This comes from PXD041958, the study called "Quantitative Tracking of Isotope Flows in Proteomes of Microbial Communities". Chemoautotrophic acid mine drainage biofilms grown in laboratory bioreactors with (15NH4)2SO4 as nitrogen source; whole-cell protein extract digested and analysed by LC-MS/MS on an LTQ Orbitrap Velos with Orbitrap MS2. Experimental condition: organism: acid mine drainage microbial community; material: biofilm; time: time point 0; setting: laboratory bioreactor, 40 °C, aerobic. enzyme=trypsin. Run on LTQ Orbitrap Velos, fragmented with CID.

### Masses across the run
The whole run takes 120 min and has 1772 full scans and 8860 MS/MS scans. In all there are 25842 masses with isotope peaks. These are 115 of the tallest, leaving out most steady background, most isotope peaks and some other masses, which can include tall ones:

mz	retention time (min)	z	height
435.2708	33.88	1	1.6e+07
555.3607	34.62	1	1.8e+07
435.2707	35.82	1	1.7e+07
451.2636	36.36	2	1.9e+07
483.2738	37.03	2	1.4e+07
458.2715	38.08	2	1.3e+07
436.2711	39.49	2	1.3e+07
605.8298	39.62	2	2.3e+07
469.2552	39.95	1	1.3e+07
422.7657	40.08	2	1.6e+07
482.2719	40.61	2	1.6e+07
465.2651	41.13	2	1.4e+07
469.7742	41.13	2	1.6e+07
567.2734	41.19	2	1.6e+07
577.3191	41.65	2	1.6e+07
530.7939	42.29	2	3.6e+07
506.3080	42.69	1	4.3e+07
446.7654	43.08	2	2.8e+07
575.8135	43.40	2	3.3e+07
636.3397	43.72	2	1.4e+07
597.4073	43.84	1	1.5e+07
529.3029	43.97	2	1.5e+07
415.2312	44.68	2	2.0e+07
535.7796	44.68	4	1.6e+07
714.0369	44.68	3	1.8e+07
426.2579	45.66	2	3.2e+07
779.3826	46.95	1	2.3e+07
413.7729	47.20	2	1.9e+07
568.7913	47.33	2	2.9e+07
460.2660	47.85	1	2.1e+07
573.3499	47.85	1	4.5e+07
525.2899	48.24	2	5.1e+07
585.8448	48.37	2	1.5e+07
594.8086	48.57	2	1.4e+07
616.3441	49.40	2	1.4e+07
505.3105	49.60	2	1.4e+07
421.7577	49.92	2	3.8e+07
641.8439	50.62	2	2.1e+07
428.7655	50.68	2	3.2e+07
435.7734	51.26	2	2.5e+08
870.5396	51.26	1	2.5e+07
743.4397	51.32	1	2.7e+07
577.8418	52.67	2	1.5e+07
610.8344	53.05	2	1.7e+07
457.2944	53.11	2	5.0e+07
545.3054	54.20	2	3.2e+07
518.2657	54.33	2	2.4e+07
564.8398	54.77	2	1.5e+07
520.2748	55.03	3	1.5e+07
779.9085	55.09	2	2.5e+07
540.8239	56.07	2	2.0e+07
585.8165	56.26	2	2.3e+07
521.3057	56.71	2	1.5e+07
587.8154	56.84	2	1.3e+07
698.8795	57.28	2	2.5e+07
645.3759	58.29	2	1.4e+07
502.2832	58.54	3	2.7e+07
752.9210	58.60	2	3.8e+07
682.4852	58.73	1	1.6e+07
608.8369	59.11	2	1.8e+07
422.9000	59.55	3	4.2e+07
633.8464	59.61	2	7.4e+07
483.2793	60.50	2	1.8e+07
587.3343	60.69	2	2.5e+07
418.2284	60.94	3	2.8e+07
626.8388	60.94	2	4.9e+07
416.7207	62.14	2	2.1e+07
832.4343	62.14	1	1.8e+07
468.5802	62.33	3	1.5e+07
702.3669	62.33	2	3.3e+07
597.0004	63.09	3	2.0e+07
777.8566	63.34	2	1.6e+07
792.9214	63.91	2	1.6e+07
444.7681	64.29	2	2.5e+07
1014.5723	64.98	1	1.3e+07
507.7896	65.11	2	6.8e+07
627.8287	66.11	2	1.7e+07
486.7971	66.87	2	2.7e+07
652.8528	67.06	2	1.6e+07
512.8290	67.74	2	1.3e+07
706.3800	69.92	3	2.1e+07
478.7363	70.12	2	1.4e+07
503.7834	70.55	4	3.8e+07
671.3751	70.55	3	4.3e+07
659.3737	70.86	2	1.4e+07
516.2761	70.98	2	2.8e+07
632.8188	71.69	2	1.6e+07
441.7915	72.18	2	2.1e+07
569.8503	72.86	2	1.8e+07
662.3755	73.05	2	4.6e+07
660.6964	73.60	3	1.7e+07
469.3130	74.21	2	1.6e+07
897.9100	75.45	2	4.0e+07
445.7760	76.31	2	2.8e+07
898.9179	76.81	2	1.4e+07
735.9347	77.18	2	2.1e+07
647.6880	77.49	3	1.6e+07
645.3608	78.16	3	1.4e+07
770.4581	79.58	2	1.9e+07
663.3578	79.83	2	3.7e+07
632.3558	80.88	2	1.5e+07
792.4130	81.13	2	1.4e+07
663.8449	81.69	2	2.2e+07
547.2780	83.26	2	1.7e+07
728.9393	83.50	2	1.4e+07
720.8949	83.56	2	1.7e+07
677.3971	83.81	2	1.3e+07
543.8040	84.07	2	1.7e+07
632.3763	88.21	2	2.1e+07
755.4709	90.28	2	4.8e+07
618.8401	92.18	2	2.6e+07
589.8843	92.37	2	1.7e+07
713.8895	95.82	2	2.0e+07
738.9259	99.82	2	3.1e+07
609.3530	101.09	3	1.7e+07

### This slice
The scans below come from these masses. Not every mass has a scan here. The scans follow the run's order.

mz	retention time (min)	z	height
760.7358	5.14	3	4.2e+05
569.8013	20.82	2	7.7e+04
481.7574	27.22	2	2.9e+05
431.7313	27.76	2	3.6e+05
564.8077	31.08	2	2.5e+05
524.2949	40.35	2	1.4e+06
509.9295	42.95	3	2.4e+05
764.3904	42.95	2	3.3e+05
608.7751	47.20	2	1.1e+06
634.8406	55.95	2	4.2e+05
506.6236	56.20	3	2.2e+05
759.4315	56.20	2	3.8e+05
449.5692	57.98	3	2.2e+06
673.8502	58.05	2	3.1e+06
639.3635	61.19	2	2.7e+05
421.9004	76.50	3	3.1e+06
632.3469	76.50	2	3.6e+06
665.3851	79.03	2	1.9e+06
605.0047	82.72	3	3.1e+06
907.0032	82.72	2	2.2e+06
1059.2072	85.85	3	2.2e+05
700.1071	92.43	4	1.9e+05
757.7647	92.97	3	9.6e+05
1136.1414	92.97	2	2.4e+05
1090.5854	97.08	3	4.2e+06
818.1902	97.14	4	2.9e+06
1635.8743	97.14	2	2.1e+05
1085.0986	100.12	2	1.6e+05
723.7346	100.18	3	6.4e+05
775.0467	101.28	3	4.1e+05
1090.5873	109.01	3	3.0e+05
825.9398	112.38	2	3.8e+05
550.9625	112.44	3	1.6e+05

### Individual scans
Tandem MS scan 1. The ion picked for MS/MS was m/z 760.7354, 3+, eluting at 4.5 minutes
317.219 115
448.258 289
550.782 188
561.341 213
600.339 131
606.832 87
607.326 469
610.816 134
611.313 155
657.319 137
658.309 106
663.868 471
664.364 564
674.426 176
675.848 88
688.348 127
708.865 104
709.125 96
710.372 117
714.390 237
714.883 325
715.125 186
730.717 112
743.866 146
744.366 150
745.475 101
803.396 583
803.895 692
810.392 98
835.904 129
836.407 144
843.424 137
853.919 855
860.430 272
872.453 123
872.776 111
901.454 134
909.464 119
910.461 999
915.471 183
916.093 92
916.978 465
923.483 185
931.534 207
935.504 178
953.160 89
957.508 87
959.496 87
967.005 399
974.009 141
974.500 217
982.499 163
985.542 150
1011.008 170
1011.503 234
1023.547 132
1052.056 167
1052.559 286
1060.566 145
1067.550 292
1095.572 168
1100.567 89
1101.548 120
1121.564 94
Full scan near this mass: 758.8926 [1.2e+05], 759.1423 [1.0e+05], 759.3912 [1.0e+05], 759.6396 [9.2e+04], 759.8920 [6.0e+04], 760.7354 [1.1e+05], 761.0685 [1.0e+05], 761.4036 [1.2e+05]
Putative IDs:
* SPAVSNLSFAFVEGEALLMGLK, high, 90%
Peak identities:
ion	m/z
y3	317.22
y4	448.26
y5	561.34
y6	674.43
y7	745.48
y9	931.53
b10	974.50
y10	1060.57
b11	1121.56

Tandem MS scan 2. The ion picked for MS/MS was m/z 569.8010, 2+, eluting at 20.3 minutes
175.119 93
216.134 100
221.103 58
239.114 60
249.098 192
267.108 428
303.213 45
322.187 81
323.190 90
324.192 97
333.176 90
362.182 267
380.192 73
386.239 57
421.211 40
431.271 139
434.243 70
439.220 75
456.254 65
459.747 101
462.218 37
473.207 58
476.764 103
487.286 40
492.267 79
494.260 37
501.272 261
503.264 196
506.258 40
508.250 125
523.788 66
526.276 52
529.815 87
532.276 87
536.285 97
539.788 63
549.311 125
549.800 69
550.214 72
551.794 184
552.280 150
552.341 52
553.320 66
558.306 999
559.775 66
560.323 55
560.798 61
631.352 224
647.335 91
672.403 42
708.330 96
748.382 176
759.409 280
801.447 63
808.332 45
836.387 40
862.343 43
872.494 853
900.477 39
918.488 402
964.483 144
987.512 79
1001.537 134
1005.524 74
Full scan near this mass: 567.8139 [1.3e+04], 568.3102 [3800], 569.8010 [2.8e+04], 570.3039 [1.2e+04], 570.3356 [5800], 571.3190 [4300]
Putative IDs:
* HELQAEQKR, very high, 99%
Peak identities:
ion	m/z
y1	175.12
a2	239.11
b2-H2O	249.10
b2	267.11
y2	303.21
b3-H2O	362.18
b3	380.19
y3	431.27
y8-H2O(2+)	492.27
y8(2+)	501.27
b4	508.25
parent-H2O(2+)	560.80
y5	631.35
b6	708.33
y6	759.41
b7	836.39
y7	872.49
b8	964.48
y8	1001.54

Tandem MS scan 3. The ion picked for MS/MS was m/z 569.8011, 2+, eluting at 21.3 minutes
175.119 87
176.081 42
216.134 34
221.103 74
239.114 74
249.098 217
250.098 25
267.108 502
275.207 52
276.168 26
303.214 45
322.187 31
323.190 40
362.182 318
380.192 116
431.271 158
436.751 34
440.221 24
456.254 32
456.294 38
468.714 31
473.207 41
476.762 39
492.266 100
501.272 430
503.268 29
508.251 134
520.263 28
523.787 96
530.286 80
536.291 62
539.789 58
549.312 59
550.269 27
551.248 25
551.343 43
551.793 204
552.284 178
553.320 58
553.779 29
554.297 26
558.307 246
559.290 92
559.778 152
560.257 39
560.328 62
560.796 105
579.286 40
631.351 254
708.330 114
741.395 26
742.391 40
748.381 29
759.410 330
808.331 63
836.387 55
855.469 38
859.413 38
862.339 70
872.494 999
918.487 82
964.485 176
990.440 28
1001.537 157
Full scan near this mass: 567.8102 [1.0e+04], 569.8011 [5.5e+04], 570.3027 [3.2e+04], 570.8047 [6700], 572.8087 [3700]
Same precursor as scan 2. Recurring here: that scan's y1, y2, y3, y5, y6, y7, y8 and y8(2+).
Putative IDs:
* HELQAEQKR, very high, 99%
Peak identities:
ion	m/z
y1	175.12
a2	239.11
b2-H2O	249.10
b2	267.11
y2	303.21
b3-H2O	362.18
b3	380.19
y3	431.27
y7(2+)	436.75
y8-H2O(2+)	492.27
y8(2+)	501.27
b4	508.25
parent-H2O(2+)	560.80
b5	579.29
y5	631.35
b6	708.33
y6-H2O	741.40
y6-NH3	742.39
y6	759.41
b7	836.39
y7-NH3	855.47
y7	872.49
b8	964.49
y8	1001.54

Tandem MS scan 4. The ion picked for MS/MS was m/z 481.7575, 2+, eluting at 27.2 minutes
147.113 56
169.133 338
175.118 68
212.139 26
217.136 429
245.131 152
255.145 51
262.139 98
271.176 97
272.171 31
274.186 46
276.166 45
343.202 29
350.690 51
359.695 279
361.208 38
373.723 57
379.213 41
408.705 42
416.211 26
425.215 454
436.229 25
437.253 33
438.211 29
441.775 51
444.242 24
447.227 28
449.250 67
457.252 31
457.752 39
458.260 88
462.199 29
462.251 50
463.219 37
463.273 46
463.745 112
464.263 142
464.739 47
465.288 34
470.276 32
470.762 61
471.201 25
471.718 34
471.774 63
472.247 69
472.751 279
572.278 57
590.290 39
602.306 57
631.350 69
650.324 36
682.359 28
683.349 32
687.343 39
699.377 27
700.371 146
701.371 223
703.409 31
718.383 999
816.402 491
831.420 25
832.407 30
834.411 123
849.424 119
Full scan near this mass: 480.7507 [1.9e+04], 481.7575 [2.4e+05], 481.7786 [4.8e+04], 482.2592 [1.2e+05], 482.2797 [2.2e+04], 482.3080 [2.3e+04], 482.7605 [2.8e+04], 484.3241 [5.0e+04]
Putative IDs:
* IMSNRVDK, very high, 99%
Peak identities:
ion	m/z
y1	147.11
a2	217.14
b2	245.13
y2	262.14
y6-H2O(2+)	350.69
y6(2+)	359.70
y3	361.21
b7(2+)	408.71
y7-H2O(2+)	416.21
y7(2+)	425.22
internal SNRV	457.25
parent-H2O(2+)	472.75
b5	602.31
y5	631.35
y6-H2O	700.37
b6	701.37
y6	718.38
b7	816.40
y7-H2O	831.42
y7	849.42

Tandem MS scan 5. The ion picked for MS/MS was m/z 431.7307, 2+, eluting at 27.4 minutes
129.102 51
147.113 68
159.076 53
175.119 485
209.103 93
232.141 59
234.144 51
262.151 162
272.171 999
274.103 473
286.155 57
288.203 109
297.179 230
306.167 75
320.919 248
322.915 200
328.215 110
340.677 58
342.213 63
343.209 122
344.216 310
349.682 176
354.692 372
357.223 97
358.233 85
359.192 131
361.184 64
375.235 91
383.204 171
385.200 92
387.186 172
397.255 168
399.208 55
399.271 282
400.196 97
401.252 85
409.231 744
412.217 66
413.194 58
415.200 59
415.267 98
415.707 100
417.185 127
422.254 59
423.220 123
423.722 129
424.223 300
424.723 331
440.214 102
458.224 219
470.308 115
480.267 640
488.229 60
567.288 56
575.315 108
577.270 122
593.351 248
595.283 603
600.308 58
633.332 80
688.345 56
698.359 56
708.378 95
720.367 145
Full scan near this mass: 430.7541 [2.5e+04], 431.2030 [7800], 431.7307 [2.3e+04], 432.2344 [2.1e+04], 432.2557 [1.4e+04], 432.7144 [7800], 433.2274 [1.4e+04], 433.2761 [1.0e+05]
Putative IDs:
* RMAESLR, moderate, 70%
* SPRM(+15.99)SLR, very low, 5%
The evidence is split between these peptides.
Peak identities for the first candidate:
ion	m/z
y1	175.12
y2	288.20
y3-H2O	357.22
y3	375.24
parent-NH3(2+)	423.22
parent-NH3(2+) iso1	423.72
b4	488.23
y5	575.32
b6	688.35

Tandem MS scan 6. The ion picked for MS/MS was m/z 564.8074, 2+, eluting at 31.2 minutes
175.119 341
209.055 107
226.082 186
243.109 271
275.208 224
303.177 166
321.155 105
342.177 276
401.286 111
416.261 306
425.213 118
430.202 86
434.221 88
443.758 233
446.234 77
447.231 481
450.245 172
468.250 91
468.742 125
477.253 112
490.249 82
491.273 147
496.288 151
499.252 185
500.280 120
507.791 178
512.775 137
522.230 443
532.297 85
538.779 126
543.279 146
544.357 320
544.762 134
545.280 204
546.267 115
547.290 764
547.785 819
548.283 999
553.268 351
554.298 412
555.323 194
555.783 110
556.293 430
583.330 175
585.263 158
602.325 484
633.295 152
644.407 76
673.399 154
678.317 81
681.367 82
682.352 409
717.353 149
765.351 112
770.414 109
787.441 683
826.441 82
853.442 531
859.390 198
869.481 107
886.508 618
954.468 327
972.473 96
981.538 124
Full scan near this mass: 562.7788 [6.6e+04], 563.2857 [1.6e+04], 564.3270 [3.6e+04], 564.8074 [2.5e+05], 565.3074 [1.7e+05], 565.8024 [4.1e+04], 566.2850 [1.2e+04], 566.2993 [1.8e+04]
Putative IDs:
* NQVNEKLQR, very high, 99%
Peak identities:
ion	m/z
y1	175.12
b2-NH3	226.08
b2	243.11
y2	303.18
b3	342.18
y3	416.26
y7(2+)	443.76
y8(2+)	507.79
y4	544.36
parent-NH3(2+)	556.29
b5	585.26
y5	673.40
y6-NH3	770.41
y6	787.44
b7	826.44
y7-NH3	869.48
y7	886.51

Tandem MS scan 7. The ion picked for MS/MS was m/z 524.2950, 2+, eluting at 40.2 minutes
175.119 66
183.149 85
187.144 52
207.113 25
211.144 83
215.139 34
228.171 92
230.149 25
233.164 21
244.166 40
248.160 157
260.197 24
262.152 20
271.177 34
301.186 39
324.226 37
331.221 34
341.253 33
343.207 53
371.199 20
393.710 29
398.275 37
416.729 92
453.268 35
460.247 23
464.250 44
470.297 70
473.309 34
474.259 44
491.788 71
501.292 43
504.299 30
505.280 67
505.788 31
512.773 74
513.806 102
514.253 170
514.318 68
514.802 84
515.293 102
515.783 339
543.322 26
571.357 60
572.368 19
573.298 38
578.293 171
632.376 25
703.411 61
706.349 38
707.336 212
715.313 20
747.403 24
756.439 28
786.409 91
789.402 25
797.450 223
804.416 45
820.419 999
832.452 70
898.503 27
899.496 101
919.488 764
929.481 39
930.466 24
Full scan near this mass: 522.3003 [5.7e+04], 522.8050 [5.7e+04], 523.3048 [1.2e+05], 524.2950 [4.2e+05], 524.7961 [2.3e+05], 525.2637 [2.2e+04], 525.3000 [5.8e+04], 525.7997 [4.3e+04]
Putative IDs:
* KVLENYGPK, very high, 99%
Peak identities:
ion	m/z
b2-NH3	211.14
b2	228.17
y2	244.17
y3	301.19
b3-NH3	324.23
b3	341.25
b7-H2O(2+)	393.71
b4-NH3	453.27
y8(2+)	460.25
y4	464.25
b4	470.30
parent-H2O(2+)	515.29
parent-NH3(2+)	515.78
y5	578.29
y6	707.34
b6	747.40
b7-H2O	786.41
y7	820.42
y8	919.49

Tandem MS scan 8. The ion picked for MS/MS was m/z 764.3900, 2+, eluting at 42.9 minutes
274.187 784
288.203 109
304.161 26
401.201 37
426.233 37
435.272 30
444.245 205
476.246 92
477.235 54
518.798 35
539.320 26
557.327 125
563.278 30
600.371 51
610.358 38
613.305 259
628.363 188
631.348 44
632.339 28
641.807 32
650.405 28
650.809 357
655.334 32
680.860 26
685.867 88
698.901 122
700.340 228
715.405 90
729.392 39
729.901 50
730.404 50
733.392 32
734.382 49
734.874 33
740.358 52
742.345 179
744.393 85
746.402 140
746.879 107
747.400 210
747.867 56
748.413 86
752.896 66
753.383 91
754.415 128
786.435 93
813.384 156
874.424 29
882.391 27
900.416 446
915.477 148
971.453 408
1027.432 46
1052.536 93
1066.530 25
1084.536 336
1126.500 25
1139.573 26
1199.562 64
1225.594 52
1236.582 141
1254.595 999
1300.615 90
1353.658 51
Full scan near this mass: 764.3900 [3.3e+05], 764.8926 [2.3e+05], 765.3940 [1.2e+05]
Putative IDs:
* KVTDLASAEHSDVR, very high, 99%
Peak identities:
ion	m/z
y2	274.19
internal TDLA	401.20
b4-H2O	426.23
b4	444.25
y4	476.25
b5-H2O	539.32
b5	557.33
a6	600.37
b6-H2O	610.36
y5	613.31
b6	628.36
y12-H2O(2+)	641.81
y12(2+)	650.81
y13(2+)	700.34
b7	715.41
y6	742.35
b8	786.44
y7	813.38
y8	900.42
b9	915.48
y9	971.45
b10	1052.54
y10-H2O	1066.53
y10	1084.54
b11	1139.57
y11	1199.56
b12-H2O	1236.58
b12	1254.60
y12	1300.62
b13	1353.66

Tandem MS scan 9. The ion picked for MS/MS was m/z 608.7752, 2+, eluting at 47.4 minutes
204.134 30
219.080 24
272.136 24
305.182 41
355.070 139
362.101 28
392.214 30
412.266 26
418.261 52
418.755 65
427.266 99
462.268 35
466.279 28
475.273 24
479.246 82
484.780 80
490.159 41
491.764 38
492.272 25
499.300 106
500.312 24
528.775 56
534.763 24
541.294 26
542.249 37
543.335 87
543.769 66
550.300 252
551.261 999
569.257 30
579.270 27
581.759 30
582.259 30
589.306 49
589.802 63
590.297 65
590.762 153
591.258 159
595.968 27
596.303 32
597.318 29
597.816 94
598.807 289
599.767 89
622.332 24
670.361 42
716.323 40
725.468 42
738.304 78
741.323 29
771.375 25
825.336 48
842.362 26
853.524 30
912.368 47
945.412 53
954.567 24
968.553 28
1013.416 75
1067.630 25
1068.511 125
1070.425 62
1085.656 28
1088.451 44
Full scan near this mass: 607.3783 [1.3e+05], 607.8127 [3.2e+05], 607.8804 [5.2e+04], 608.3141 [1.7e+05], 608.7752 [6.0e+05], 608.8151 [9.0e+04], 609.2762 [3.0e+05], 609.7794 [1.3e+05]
Putative IDs:
* DRGFMMSSTGK, very high, 99%
Peak identities:
ion	m/z
y2	204.13
b2	272.14
y3	305.18
y4	392.21
y5	479.25
y10-H2O(2+)	542.25
y10(2+)	551.26
parent-H2O(2+)	599.77
b6	738.30
y7	741.32
b7	825.34
b8	912.37
y9	945.41
b9	1013.42
b10	1070.43

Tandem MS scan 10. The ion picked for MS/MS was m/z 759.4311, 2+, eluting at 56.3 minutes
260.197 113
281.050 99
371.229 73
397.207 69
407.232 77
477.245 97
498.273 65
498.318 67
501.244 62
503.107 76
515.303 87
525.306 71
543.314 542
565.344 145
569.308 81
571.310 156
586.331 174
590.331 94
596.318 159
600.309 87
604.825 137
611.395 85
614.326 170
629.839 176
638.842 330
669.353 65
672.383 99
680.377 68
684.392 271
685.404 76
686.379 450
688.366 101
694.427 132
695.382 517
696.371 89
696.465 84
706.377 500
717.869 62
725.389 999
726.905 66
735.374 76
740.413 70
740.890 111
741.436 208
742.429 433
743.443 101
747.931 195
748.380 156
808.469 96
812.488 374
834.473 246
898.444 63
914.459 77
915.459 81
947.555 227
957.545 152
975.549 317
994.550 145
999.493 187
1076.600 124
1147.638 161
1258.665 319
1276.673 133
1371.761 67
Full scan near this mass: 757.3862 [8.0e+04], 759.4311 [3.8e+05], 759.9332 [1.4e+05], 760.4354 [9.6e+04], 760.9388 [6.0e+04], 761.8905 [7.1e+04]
Putative IDs:
* KIEAELKYPGQ(+0.98)IK, high, 95%
Peak identities:
ion	m/z
y2	260.20
b3	371.23
internal PGQ(+0.98)I	397.21
y5	543.31
b5	571.31
b11(2+)	629.84
y11(2+)	638.84
b6	684.39
b12(2+)	686.38
y12(2+)	695.38
y6	706.38
b7	812.49
y7	834.47
y8	947.56
b8-H2O	957.55
b8	975.55
y9	1076.60
y10	1147.64
b11	1258.67
y11	1276.67
b12	1371.76

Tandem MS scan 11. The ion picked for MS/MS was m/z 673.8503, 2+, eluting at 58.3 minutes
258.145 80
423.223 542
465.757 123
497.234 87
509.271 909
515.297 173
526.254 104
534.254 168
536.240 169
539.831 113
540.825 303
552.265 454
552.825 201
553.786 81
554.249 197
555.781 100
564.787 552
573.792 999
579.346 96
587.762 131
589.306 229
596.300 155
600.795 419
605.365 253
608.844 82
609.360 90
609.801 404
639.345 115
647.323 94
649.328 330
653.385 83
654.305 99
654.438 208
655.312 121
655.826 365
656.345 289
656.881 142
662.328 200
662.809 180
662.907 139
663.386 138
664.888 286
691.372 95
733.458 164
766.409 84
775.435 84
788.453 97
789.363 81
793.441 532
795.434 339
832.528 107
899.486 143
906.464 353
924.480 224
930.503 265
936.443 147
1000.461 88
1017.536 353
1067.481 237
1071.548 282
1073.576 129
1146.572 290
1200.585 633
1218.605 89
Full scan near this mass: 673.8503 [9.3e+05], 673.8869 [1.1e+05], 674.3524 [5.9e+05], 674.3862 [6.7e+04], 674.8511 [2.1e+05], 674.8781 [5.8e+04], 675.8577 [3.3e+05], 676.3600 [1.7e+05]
Putative IDs:
* SIQ(+0.98)SHLKEFQ(+0.98)K, very high, 99%
Peak identities:
ion	m/z
y2-H2O	258.15
y3	423.22
y7(2+)	465.76
y8(2+)	509.27
y4-H2O	534.25
b5-H2O	536.24
y4	552.27
b5	554.25
y9-H2O(2+)	564.79
y9(2+)	573.79
b10(2+)	600.80
b6-H2O	649.33
y6-H2O	775.44
y6	793.44
b7	795.43
b8-H2O	906.46
b8	924.48
y7	930.50
y8	1017.54
b9	1071.55
y9	1146.57
b10	1200.59

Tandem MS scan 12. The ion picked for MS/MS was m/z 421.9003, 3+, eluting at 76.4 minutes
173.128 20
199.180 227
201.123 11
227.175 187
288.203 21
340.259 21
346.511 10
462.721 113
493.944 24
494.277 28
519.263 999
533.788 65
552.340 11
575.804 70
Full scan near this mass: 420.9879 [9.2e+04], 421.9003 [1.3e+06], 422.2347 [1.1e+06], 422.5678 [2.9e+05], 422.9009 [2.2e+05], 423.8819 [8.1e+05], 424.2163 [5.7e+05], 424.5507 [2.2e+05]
Putative IDs:
* LLLAEMDRFR, high, 90%
Peak identities:
ion	m/z
a2	199.18
b2	227.18
b3	340.26
y8(3+)	346.51
y7(2+)	462.72
y8(2+)	519.26
y9(2+)	575.80

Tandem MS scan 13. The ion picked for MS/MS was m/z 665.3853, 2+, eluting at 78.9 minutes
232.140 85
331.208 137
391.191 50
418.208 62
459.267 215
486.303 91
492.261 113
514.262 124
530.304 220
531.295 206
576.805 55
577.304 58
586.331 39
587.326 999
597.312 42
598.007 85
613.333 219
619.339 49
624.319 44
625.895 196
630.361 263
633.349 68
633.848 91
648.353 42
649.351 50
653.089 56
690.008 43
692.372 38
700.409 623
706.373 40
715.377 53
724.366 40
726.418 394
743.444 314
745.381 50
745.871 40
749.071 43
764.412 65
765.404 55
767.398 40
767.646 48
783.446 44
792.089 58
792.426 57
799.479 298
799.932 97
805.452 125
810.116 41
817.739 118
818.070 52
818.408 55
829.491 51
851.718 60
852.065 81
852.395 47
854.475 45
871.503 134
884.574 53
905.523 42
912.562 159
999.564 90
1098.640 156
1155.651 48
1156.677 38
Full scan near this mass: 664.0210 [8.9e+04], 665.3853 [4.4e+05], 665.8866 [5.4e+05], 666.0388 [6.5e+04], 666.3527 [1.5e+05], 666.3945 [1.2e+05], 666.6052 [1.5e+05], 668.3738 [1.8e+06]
Putative IDs:
* VGNFLVLGAQVGR, very high, 99%
Peak identities:
ion	m/z
y2	232.14
y3	331.21
b4	418.21
y4	459.27
b5-NH3	514.26
y5	530.30
b5	531.30
y6	587.33
b6-NH3	613.33
b6	630.36
y7	700.41
b7-NH3	726.42
b7	743.44
b8-NH3	783.45
y8	799.48
b9-NH3	854.48
b9	871.50
y9	912.56
b10	999.56
b12	1155.65

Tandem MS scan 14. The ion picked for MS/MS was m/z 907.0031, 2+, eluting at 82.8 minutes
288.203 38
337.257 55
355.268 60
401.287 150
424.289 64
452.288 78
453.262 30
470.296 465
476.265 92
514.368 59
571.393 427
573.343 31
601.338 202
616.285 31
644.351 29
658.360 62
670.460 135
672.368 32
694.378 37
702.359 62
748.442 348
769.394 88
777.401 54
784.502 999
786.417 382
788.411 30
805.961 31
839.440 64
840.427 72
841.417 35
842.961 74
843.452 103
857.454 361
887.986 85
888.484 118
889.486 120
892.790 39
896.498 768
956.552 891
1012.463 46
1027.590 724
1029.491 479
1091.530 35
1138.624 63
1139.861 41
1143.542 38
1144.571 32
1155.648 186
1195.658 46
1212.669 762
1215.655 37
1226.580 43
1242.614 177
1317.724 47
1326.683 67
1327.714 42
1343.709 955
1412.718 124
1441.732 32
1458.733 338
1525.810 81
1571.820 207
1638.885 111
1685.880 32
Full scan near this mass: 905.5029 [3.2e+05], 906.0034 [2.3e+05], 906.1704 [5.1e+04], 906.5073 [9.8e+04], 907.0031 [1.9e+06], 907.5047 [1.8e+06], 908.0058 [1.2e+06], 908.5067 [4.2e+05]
Putative IDs:
* KILDMGQAGDNVGLLLR, very high, 99%
Peak identities:
ion	m/z
y2	288.20
b3-H2O	337.26
b3	355.27
y3	401.29
b4-H2O	452.29
b4	470.30
y4	514.37
y5	571.39
a5	573.34
b5	601.34
b6	658.36
y6	670.46
b7-NH3	769.39
y15-H2O(2+)	777.40
y7	784.50
b7	786.42
b8-H2O	839.44
b8-NH3	840.43
y16(2+)	842.96
b8	857.45
y9	956.55
y10	1027.59
y11-NH3	1138.62
b11	1143.54
y11	1155.65
y12	1212.67
b12	1242.61
y13-NH3	1326.68
y13	1343.71
b14	1412.72
y14	1458.73
b15	1525.81
y15	1571.82
b16	1638.89

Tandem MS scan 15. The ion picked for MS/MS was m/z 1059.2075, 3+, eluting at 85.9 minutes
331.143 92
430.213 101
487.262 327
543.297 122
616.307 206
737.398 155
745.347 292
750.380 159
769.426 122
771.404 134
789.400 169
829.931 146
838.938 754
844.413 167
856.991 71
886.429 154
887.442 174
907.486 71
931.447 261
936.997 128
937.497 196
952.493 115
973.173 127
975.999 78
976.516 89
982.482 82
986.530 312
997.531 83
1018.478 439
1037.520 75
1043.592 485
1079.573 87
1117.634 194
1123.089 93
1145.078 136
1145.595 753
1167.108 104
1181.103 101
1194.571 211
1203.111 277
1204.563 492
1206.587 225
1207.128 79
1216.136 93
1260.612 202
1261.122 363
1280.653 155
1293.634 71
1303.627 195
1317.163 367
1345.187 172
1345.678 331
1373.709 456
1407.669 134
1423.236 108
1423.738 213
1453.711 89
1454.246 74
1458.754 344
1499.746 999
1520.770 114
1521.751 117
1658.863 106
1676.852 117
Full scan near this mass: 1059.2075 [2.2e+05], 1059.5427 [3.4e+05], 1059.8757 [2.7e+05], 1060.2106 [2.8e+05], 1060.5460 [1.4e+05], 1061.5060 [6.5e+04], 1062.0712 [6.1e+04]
Putative IDs:
* MQAVILDDPLEHSKVPVVWSSVEEPQSR, very high, 99%
Peak identities:
ion	m/z
b3	331.14
b4	430.21
y4	487.26
b5	543.30
y5	616.31
y6	745.35
y13(2+)	750.38
b7	771.40
b14(2+)	789.40
b15-H2O(2+)	829.93
b15(2+)	838.94
y7	844.41
b8	886.43
y16(2+)	907.49
y8	931.45
b17(2+)	937.00
b17(2+) iso1	937.50
y17(2+)	976.00
b18(2+)	986.53
y9	1018.48
b19(2+)	1079.57
b20(2+)	1123.09
y20(2+)	1145.60
y21(2+)	1203.11
y10	1204.56
b22-H2O(2+)	1207.13
b22(2+)	1216.14
y22(2+)	1260.61
y22(2+) iso1	1261.12
b23(2+)	1280.65
y11	1303.63
y23(2+)	1317.16
b24(2+)	1345.19
b24(2+) iso1	1345.68
y24(2+)	1373.71
y25(2+)	1423.24
y25(2+) iso1	1423.74
y26(2+)	1458.75
y13	1499.75
b15-H2O	1658.86
b15	1676.85

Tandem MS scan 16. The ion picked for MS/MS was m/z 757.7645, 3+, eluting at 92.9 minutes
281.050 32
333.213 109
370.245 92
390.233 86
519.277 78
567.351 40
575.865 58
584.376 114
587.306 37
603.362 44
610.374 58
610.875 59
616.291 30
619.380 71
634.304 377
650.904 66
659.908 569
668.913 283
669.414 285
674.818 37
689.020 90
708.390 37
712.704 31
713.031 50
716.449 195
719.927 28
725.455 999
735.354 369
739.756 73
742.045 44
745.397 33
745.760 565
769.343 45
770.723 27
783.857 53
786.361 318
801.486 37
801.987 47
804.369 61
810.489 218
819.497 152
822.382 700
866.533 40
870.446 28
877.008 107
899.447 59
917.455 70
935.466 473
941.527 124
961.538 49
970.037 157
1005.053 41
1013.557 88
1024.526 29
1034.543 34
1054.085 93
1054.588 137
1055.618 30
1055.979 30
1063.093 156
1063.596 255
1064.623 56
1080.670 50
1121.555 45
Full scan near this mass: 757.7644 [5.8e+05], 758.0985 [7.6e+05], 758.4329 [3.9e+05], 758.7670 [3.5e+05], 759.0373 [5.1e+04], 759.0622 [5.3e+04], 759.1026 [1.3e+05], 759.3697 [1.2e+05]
Putative IDs:
* TIQLKPVGTVLSVLSTDEGSVK, very high, 99%
Peak identities:
ion	m/z
y3	333.21
internal QLK	370.25
y4	390.23
y5	519.28
b5-NH3	567.35
b11(2+)	575.87
b5	584.38
b12-H2O(2+)	610.37
b12-H2O(2+) iso1	610.88
y6-H2O	616.29
b12(2+)	619.38
y6	634.30
b13-H2O(2+)	659.91
b13(2+)	668.91
b13(2+) iso1	669.41
b14-H2O(2+)	716.45
b14(2+)	725.46
y7	735.35
y8-H2O	804.37
b16-H2O(2+)	810.49
b16(2+)	819.50
y8	822.38
b17(2+)	877.01
y9-H2O	917.46
y9	935.47
b18(2+)	941.53
b19-NH3(2+)	961.54
b19(2+)	970.04
b20-NH3(2+)	1005.05
b20(2+)	1013.56
y10	1034.54
b21-H2O(2+)	1054.09
b21-NH3(2+)	1054.59
b21(2+)	1063.09
b21(2+) iso1	1063.60
y11	1121.56

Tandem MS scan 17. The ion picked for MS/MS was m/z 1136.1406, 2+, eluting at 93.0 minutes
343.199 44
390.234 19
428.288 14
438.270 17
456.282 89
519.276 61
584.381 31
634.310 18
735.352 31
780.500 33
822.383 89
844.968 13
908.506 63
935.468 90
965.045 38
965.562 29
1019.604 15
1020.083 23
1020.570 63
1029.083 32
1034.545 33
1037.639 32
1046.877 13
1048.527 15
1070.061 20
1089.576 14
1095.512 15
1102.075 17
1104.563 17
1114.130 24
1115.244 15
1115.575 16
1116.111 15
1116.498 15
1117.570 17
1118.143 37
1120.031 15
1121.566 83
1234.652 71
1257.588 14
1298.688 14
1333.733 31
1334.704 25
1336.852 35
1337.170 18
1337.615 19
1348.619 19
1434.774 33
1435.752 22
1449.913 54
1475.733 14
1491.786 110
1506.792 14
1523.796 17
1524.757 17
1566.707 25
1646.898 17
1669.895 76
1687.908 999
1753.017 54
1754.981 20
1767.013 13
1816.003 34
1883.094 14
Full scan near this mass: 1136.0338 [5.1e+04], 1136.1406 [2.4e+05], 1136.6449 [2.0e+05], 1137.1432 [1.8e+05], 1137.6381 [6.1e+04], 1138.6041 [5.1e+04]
Same neutral mass as scan 16, in a different charge state and at about the same time. The peaks in common include that scan's y4, y5, y6, y7, y8, y9, y10 and y11.
Putative IDs:
* TIQLKPVGTVLSVLSTDEGSVK, very high, 99%
Peak identities:
ion	m/z
b3	343.20
y4	390.23
a4	428.29
b4-H2O	438.27
b4	456.28
y5	519.28
b5	584.38
y6	634.31
y7	735.35
b7	780.50
y8	822.38
y18(2+)	908.51
y9	935.47
y19(2+)	965.05
y20-H2O(2+)	1020.08
y20-NH3(2+)	1020.57
y20(2+)	1029.08
y10	1034.55
b10	1037.64
y11-NH3	1104.56
y11	1121.57
y12	1234.65
y13	1333.73
y14	1434.77
b14	1449.91
y15	1491.79
y17-H2O	1669.90
y17	1687.91
b17	1753.02
y18	1816.00

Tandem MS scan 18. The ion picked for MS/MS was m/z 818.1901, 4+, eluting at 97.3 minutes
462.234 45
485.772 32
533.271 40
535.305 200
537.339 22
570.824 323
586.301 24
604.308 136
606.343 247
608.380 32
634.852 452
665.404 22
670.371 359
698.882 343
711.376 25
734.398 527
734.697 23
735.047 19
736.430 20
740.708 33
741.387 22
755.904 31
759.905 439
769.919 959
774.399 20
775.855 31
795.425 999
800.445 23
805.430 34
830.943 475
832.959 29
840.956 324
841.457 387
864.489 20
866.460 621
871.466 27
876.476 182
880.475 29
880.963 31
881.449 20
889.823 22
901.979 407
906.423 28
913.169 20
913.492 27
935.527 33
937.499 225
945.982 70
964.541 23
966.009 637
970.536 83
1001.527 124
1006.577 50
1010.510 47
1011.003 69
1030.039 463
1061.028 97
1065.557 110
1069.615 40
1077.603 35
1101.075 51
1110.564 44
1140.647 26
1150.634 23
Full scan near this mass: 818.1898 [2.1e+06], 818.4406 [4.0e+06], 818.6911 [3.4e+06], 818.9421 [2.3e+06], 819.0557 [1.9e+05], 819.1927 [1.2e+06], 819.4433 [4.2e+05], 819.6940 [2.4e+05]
Putative IDs:
* FGVSAAAPVAVVAAGAGAAAAAPAEEKTEFDVILK, very high, 99%
Peak identities:
ion	m/z
b5	462.23
b6	533.27
internal PVAVVA	537.34
b7-H2O	586.30
b7	604.31
y12(2+)	711.38
y13(2+)	759.91
y14(2+)	795.43
y15(2+)	830.94
y16(2+)	866.46
b10	871.47
y17(2+)	901.98
y29(3+)	913.17
y18(2+)	937.50
y8	964.54
y19(2+)	966.01
b11	970.54
y20(2+)	1001.53
y21(2+)	1030.04
y22(2+)	1065.56
y23(2+)	1101.08
b13	1140.65

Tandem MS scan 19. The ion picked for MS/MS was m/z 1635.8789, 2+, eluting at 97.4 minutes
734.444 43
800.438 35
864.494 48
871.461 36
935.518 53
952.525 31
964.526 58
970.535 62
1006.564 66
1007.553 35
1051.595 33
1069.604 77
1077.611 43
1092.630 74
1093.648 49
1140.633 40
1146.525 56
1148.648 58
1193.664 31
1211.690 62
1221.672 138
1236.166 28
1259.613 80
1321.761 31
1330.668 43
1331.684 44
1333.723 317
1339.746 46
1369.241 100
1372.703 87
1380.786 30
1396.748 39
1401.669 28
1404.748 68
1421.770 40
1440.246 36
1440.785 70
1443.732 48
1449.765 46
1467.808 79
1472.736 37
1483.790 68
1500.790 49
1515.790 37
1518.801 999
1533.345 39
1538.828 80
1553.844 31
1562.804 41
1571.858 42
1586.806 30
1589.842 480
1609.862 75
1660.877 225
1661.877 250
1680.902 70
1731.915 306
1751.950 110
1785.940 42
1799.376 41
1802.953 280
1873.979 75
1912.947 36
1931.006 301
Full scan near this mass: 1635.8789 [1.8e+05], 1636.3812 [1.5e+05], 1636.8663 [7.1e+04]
Putative IDs:
* FGVSAAAPVAVVAAGAGAAAAAPAEEKTEFDVILK as its M+1 isotope, very high, 99%
Peak identities:
ion	m/z
y6	734.44
b9	800.44
b10	871.46
b11-H2O	952.53
y8	964.53
b11	970.54
b12-H2O	1051.60
b12	1069.60
y9	1092.63
b13	1140.63
b14-H2O	1193.66
b14	1211.69
y10	1221.67
y28(2+)	1333.72
b16	1339.75
y29(2+)	1369.24
b17	1396.75
y30(2+)	1404.75
y12	1421.77
b32-H2O(2+)	1440.25
b18-H2O	1449.77
b18	1467.81
y32(2+)	1483.79
y13-H2O	1500.79
y13	1518.80
y33(2+)	1533.35
b19	1538.83
y14	1589.84
b20	1609.86
y15	1660.88
y15 iso1	1661.88
b21	1680.90
y16	1731.92
b22	1751.95
y17-NH3	1785.94
y17	1802.95
y18	1873.98
y19	1931.01

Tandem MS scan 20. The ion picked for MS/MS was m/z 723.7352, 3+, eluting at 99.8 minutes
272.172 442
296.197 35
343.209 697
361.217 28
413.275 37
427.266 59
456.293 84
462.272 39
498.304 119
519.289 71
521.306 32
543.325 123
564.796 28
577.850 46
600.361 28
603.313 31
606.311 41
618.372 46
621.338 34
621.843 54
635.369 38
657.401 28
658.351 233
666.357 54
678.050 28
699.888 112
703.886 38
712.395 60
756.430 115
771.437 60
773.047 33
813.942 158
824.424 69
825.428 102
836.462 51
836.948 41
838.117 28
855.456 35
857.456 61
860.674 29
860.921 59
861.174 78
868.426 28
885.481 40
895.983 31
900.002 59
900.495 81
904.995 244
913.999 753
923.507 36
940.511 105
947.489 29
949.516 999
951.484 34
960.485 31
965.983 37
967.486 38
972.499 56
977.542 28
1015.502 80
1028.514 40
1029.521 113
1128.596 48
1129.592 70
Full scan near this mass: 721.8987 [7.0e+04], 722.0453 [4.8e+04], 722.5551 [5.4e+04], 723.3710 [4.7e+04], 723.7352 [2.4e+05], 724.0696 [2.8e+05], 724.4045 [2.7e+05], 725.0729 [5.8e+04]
Putative IDs:
* AKQVAPSIVFLDEIDSIAPR, very high, 99%
Peak identities:
ion	m/z
y2	272.17
y3	343.21
b4	427.27
y4	456.29
b5	498.30
b10(2+)	521.31
y5	543.33
y10(2+)	564.80
b11(2+)	577.85
b12(2+)	635.37
internal PSIVFL	657.40
y6	658.35
b13(2+)	699.89
b14(2+)	756.43
y7	771.44
b15(2+)	813.94
b16(2+)	857.46
b17-H2O(2+)	905.00
b17(2+)	914.00
b18-H2O(2+)	940.51
b18(2+)	949.52
y9	1015.50
y10	1128.60

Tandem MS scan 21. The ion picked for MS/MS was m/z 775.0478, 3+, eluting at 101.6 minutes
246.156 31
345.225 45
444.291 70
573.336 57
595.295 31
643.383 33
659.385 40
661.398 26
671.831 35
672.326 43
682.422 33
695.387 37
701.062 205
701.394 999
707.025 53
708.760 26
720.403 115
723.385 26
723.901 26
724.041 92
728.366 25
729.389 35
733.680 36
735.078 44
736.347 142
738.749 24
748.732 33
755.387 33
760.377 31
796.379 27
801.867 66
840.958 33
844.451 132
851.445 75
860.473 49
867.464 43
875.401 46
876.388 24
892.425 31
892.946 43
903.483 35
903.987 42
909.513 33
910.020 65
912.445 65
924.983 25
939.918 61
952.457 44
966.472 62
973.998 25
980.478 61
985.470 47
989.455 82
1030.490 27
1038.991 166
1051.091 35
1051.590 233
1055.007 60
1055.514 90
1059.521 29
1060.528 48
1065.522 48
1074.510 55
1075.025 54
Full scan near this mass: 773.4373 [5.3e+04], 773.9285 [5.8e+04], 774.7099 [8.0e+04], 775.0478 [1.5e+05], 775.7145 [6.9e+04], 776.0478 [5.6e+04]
Putative IDs: unassigned

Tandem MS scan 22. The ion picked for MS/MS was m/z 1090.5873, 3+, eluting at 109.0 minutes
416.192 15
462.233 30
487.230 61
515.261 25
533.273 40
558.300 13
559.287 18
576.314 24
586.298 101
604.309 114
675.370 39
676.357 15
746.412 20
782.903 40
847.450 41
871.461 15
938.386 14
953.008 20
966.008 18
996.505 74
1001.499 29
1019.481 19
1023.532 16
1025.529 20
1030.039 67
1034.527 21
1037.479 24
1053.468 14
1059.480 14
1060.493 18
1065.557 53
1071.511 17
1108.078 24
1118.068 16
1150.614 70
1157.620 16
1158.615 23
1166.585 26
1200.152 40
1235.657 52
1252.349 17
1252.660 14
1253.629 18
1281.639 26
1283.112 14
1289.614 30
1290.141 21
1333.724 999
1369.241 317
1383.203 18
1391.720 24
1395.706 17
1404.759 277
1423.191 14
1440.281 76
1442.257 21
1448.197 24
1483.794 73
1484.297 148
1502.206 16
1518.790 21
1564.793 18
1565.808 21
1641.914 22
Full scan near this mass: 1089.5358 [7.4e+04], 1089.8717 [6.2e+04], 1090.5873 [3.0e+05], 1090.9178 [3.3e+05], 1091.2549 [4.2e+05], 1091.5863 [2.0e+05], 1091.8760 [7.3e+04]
The same neutral mass as scan 18, in a different charge state, but 12 min later. The peaks in common include that scan's b5, b6, b7, b10, y19(2+), y21(2+) and y22(2+).
Putative IDs:
* FGVSAAAPVAVVAAGAGAAAAAPAEEKTEFDVILK, high, 90%
Peak identities:
ion	m/z
b5	462.23
b6-H2O	515.26
b6	533.27
a7	576.31
b7-H2O	586.30
b7	604.31
b10	871.46
y19(2+)	966.01
y21(2+)	1030.04
y22(2+)	1065.56
y24(2+)	1150.61
y25(2+)	1200.15
y26(2+)	1235.66
y28(2+)	1333.72
y29(2+)	1369.24
y30(2+)	1404.76
y31(2+)	1440.28
y32(2+)	1483.79
y32(2+) iso1	1484.30
y13	1518.79

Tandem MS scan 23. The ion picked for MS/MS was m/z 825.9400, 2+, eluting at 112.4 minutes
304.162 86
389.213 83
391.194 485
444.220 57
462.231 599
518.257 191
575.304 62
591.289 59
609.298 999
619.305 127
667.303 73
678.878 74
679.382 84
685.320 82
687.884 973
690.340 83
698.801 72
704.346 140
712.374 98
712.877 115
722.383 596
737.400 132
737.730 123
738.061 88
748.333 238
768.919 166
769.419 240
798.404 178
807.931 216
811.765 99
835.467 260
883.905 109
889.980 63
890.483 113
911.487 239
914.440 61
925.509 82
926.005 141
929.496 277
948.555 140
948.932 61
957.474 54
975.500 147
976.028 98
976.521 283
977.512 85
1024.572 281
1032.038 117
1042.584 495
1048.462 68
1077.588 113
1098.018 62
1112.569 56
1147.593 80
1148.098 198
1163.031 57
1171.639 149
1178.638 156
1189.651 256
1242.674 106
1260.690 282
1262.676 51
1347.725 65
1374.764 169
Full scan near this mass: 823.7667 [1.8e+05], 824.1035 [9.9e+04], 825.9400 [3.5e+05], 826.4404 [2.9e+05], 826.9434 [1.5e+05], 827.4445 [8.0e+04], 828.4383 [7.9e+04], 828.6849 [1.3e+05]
Putative IDs:
* EFPVTELLLFASER, very high, 99%
Peak identities:
ion	m/z
y2	304.16
y3	391.19
y4-H2O	444.22
y4	462.23
y5-H2O	591.29
y5	609.30
y12-H2O(2+)	678.88
y12-H2O(2+) iso1	679.38
b6-H2O	685.32
y12(2+)	687.88
y6	722.38
b7-H2O	798.40
y7	835.47
b8-H2O	911.49
b8	929.50
y8	948.56
b9-H2O	1024.57
b9	1042.58
y9	1077.59
b10-H2O	1171.64
y10	1178.64
b10	1189.65
b11-H2O	1242.67
b11	1260.69
b12	1347.73
y12	1374.76

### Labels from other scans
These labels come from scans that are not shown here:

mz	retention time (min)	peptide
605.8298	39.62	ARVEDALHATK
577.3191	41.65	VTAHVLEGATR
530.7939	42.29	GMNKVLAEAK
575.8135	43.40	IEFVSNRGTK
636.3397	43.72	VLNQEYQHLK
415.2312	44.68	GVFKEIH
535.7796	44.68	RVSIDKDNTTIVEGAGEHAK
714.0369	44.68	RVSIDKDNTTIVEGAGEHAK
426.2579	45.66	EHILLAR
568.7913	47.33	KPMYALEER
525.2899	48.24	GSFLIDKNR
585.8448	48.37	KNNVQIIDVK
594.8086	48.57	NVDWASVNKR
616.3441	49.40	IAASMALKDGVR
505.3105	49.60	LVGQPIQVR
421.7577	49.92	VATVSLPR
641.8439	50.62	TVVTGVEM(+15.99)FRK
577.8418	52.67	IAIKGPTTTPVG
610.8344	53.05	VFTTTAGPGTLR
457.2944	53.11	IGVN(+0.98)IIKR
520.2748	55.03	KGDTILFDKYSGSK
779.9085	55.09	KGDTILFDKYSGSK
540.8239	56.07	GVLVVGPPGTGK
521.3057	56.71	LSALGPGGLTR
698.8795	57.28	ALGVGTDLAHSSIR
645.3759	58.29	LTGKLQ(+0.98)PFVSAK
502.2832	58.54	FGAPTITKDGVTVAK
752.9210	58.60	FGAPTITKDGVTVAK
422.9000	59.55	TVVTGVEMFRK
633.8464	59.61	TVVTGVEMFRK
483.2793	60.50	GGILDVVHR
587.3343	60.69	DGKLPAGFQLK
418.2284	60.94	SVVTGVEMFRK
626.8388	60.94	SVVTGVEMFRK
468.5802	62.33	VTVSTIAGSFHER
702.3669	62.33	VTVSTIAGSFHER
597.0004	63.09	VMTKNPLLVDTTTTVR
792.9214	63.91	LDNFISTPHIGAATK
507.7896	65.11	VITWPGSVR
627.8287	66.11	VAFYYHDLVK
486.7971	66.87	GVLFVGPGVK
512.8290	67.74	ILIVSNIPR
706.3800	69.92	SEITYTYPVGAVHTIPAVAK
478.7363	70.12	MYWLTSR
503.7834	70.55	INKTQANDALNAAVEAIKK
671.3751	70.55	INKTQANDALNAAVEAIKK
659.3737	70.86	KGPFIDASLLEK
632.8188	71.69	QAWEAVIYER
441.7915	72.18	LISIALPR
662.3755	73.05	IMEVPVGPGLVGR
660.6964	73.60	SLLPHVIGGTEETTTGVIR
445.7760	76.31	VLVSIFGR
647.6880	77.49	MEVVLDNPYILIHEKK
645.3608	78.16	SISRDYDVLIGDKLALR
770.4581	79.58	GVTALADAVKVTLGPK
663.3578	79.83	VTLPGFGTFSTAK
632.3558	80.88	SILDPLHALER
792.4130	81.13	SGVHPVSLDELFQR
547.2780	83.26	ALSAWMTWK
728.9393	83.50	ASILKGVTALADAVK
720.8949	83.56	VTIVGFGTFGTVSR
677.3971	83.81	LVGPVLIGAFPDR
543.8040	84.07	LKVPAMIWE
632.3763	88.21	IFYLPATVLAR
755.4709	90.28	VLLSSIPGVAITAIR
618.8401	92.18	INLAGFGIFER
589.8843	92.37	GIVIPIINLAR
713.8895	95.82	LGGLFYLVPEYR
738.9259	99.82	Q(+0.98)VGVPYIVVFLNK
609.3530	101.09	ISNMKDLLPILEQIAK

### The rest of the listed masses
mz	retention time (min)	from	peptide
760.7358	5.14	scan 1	SPAVSNLSFAFVEGEALLMGLK
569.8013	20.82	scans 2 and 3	HELQAEQKR
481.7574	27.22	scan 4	IMSNRVDK
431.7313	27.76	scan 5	RMAESLR (uncertain)
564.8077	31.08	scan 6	NQVNEKLQR
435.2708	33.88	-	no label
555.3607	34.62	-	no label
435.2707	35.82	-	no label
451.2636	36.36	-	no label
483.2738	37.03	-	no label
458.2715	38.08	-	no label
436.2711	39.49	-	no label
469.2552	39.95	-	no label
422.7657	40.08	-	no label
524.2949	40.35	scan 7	KVLENYGPK
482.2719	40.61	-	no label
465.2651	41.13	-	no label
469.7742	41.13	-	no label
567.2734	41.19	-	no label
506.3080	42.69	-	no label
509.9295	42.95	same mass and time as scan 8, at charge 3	KVTDLASAEHSDVR
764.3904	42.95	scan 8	KVTDLASAEHSDVR
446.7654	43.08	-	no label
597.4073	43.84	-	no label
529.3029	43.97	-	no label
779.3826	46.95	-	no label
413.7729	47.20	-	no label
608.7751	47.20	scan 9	DRGFMMSSTGK
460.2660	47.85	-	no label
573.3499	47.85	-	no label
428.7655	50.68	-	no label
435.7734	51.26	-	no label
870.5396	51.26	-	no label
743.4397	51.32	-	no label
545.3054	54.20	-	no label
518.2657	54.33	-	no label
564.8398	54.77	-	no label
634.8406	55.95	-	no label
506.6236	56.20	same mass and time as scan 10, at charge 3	KIEAELKYPGQ(+0.98)IK
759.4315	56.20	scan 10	KIEAELKYPGQ(+0.98)IK
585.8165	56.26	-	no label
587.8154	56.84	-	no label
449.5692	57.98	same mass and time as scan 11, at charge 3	SIQ(+0.98)SHLKEFQ(+0.98)K
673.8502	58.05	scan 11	SIQ(+0.98)SHLKEFQ(+0.98)K
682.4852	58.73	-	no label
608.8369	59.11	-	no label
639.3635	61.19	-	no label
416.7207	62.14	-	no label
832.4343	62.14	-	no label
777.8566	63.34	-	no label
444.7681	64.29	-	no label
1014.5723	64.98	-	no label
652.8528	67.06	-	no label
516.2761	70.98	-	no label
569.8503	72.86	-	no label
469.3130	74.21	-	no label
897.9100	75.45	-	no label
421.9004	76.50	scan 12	LLLAEMDRFR
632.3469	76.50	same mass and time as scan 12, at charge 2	LLLAEMDRFR
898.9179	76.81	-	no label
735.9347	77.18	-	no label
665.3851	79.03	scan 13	VGNFLVLGAQVGR
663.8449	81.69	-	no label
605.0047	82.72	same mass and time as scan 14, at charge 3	KILDMGQAGDNVGLLLR
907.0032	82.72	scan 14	KILDMGQAGDNVGLLLR
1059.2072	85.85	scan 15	MQAVILDDPLEHSKVPVVWSSVEEPQSR
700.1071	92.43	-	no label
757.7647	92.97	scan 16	TIQLKPVGTVLSVLSTDEGSVK
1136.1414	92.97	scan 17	TIQLKPVGTVLSVLSTDEGSVK
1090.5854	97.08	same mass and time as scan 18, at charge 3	FGVSAAAPVAVVAAGAGAAAAAPAEEKTEFDVILK
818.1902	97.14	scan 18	FGVSAAAPVAVVAAGAGAAAAAPAEEKTEFDVILK
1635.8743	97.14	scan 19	FGVSAAAPVAVVAAGAGAAAAAPAEEKTEFDVILK as its M+1 isotope
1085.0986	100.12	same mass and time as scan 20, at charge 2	AKQVAPSIVFLDEIDSIAPR
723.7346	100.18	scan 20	AKQVAPSIVFLDEIDSIAPR
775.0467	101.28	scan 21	no label
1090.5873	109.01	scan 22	FGVSAAAPVAVVAAGAGAAAAAPAEEKTEFDVILK
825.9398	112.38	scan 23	EFPVTELLLFASER
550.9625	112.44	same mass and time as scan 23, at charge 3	EFPVTELLLFASER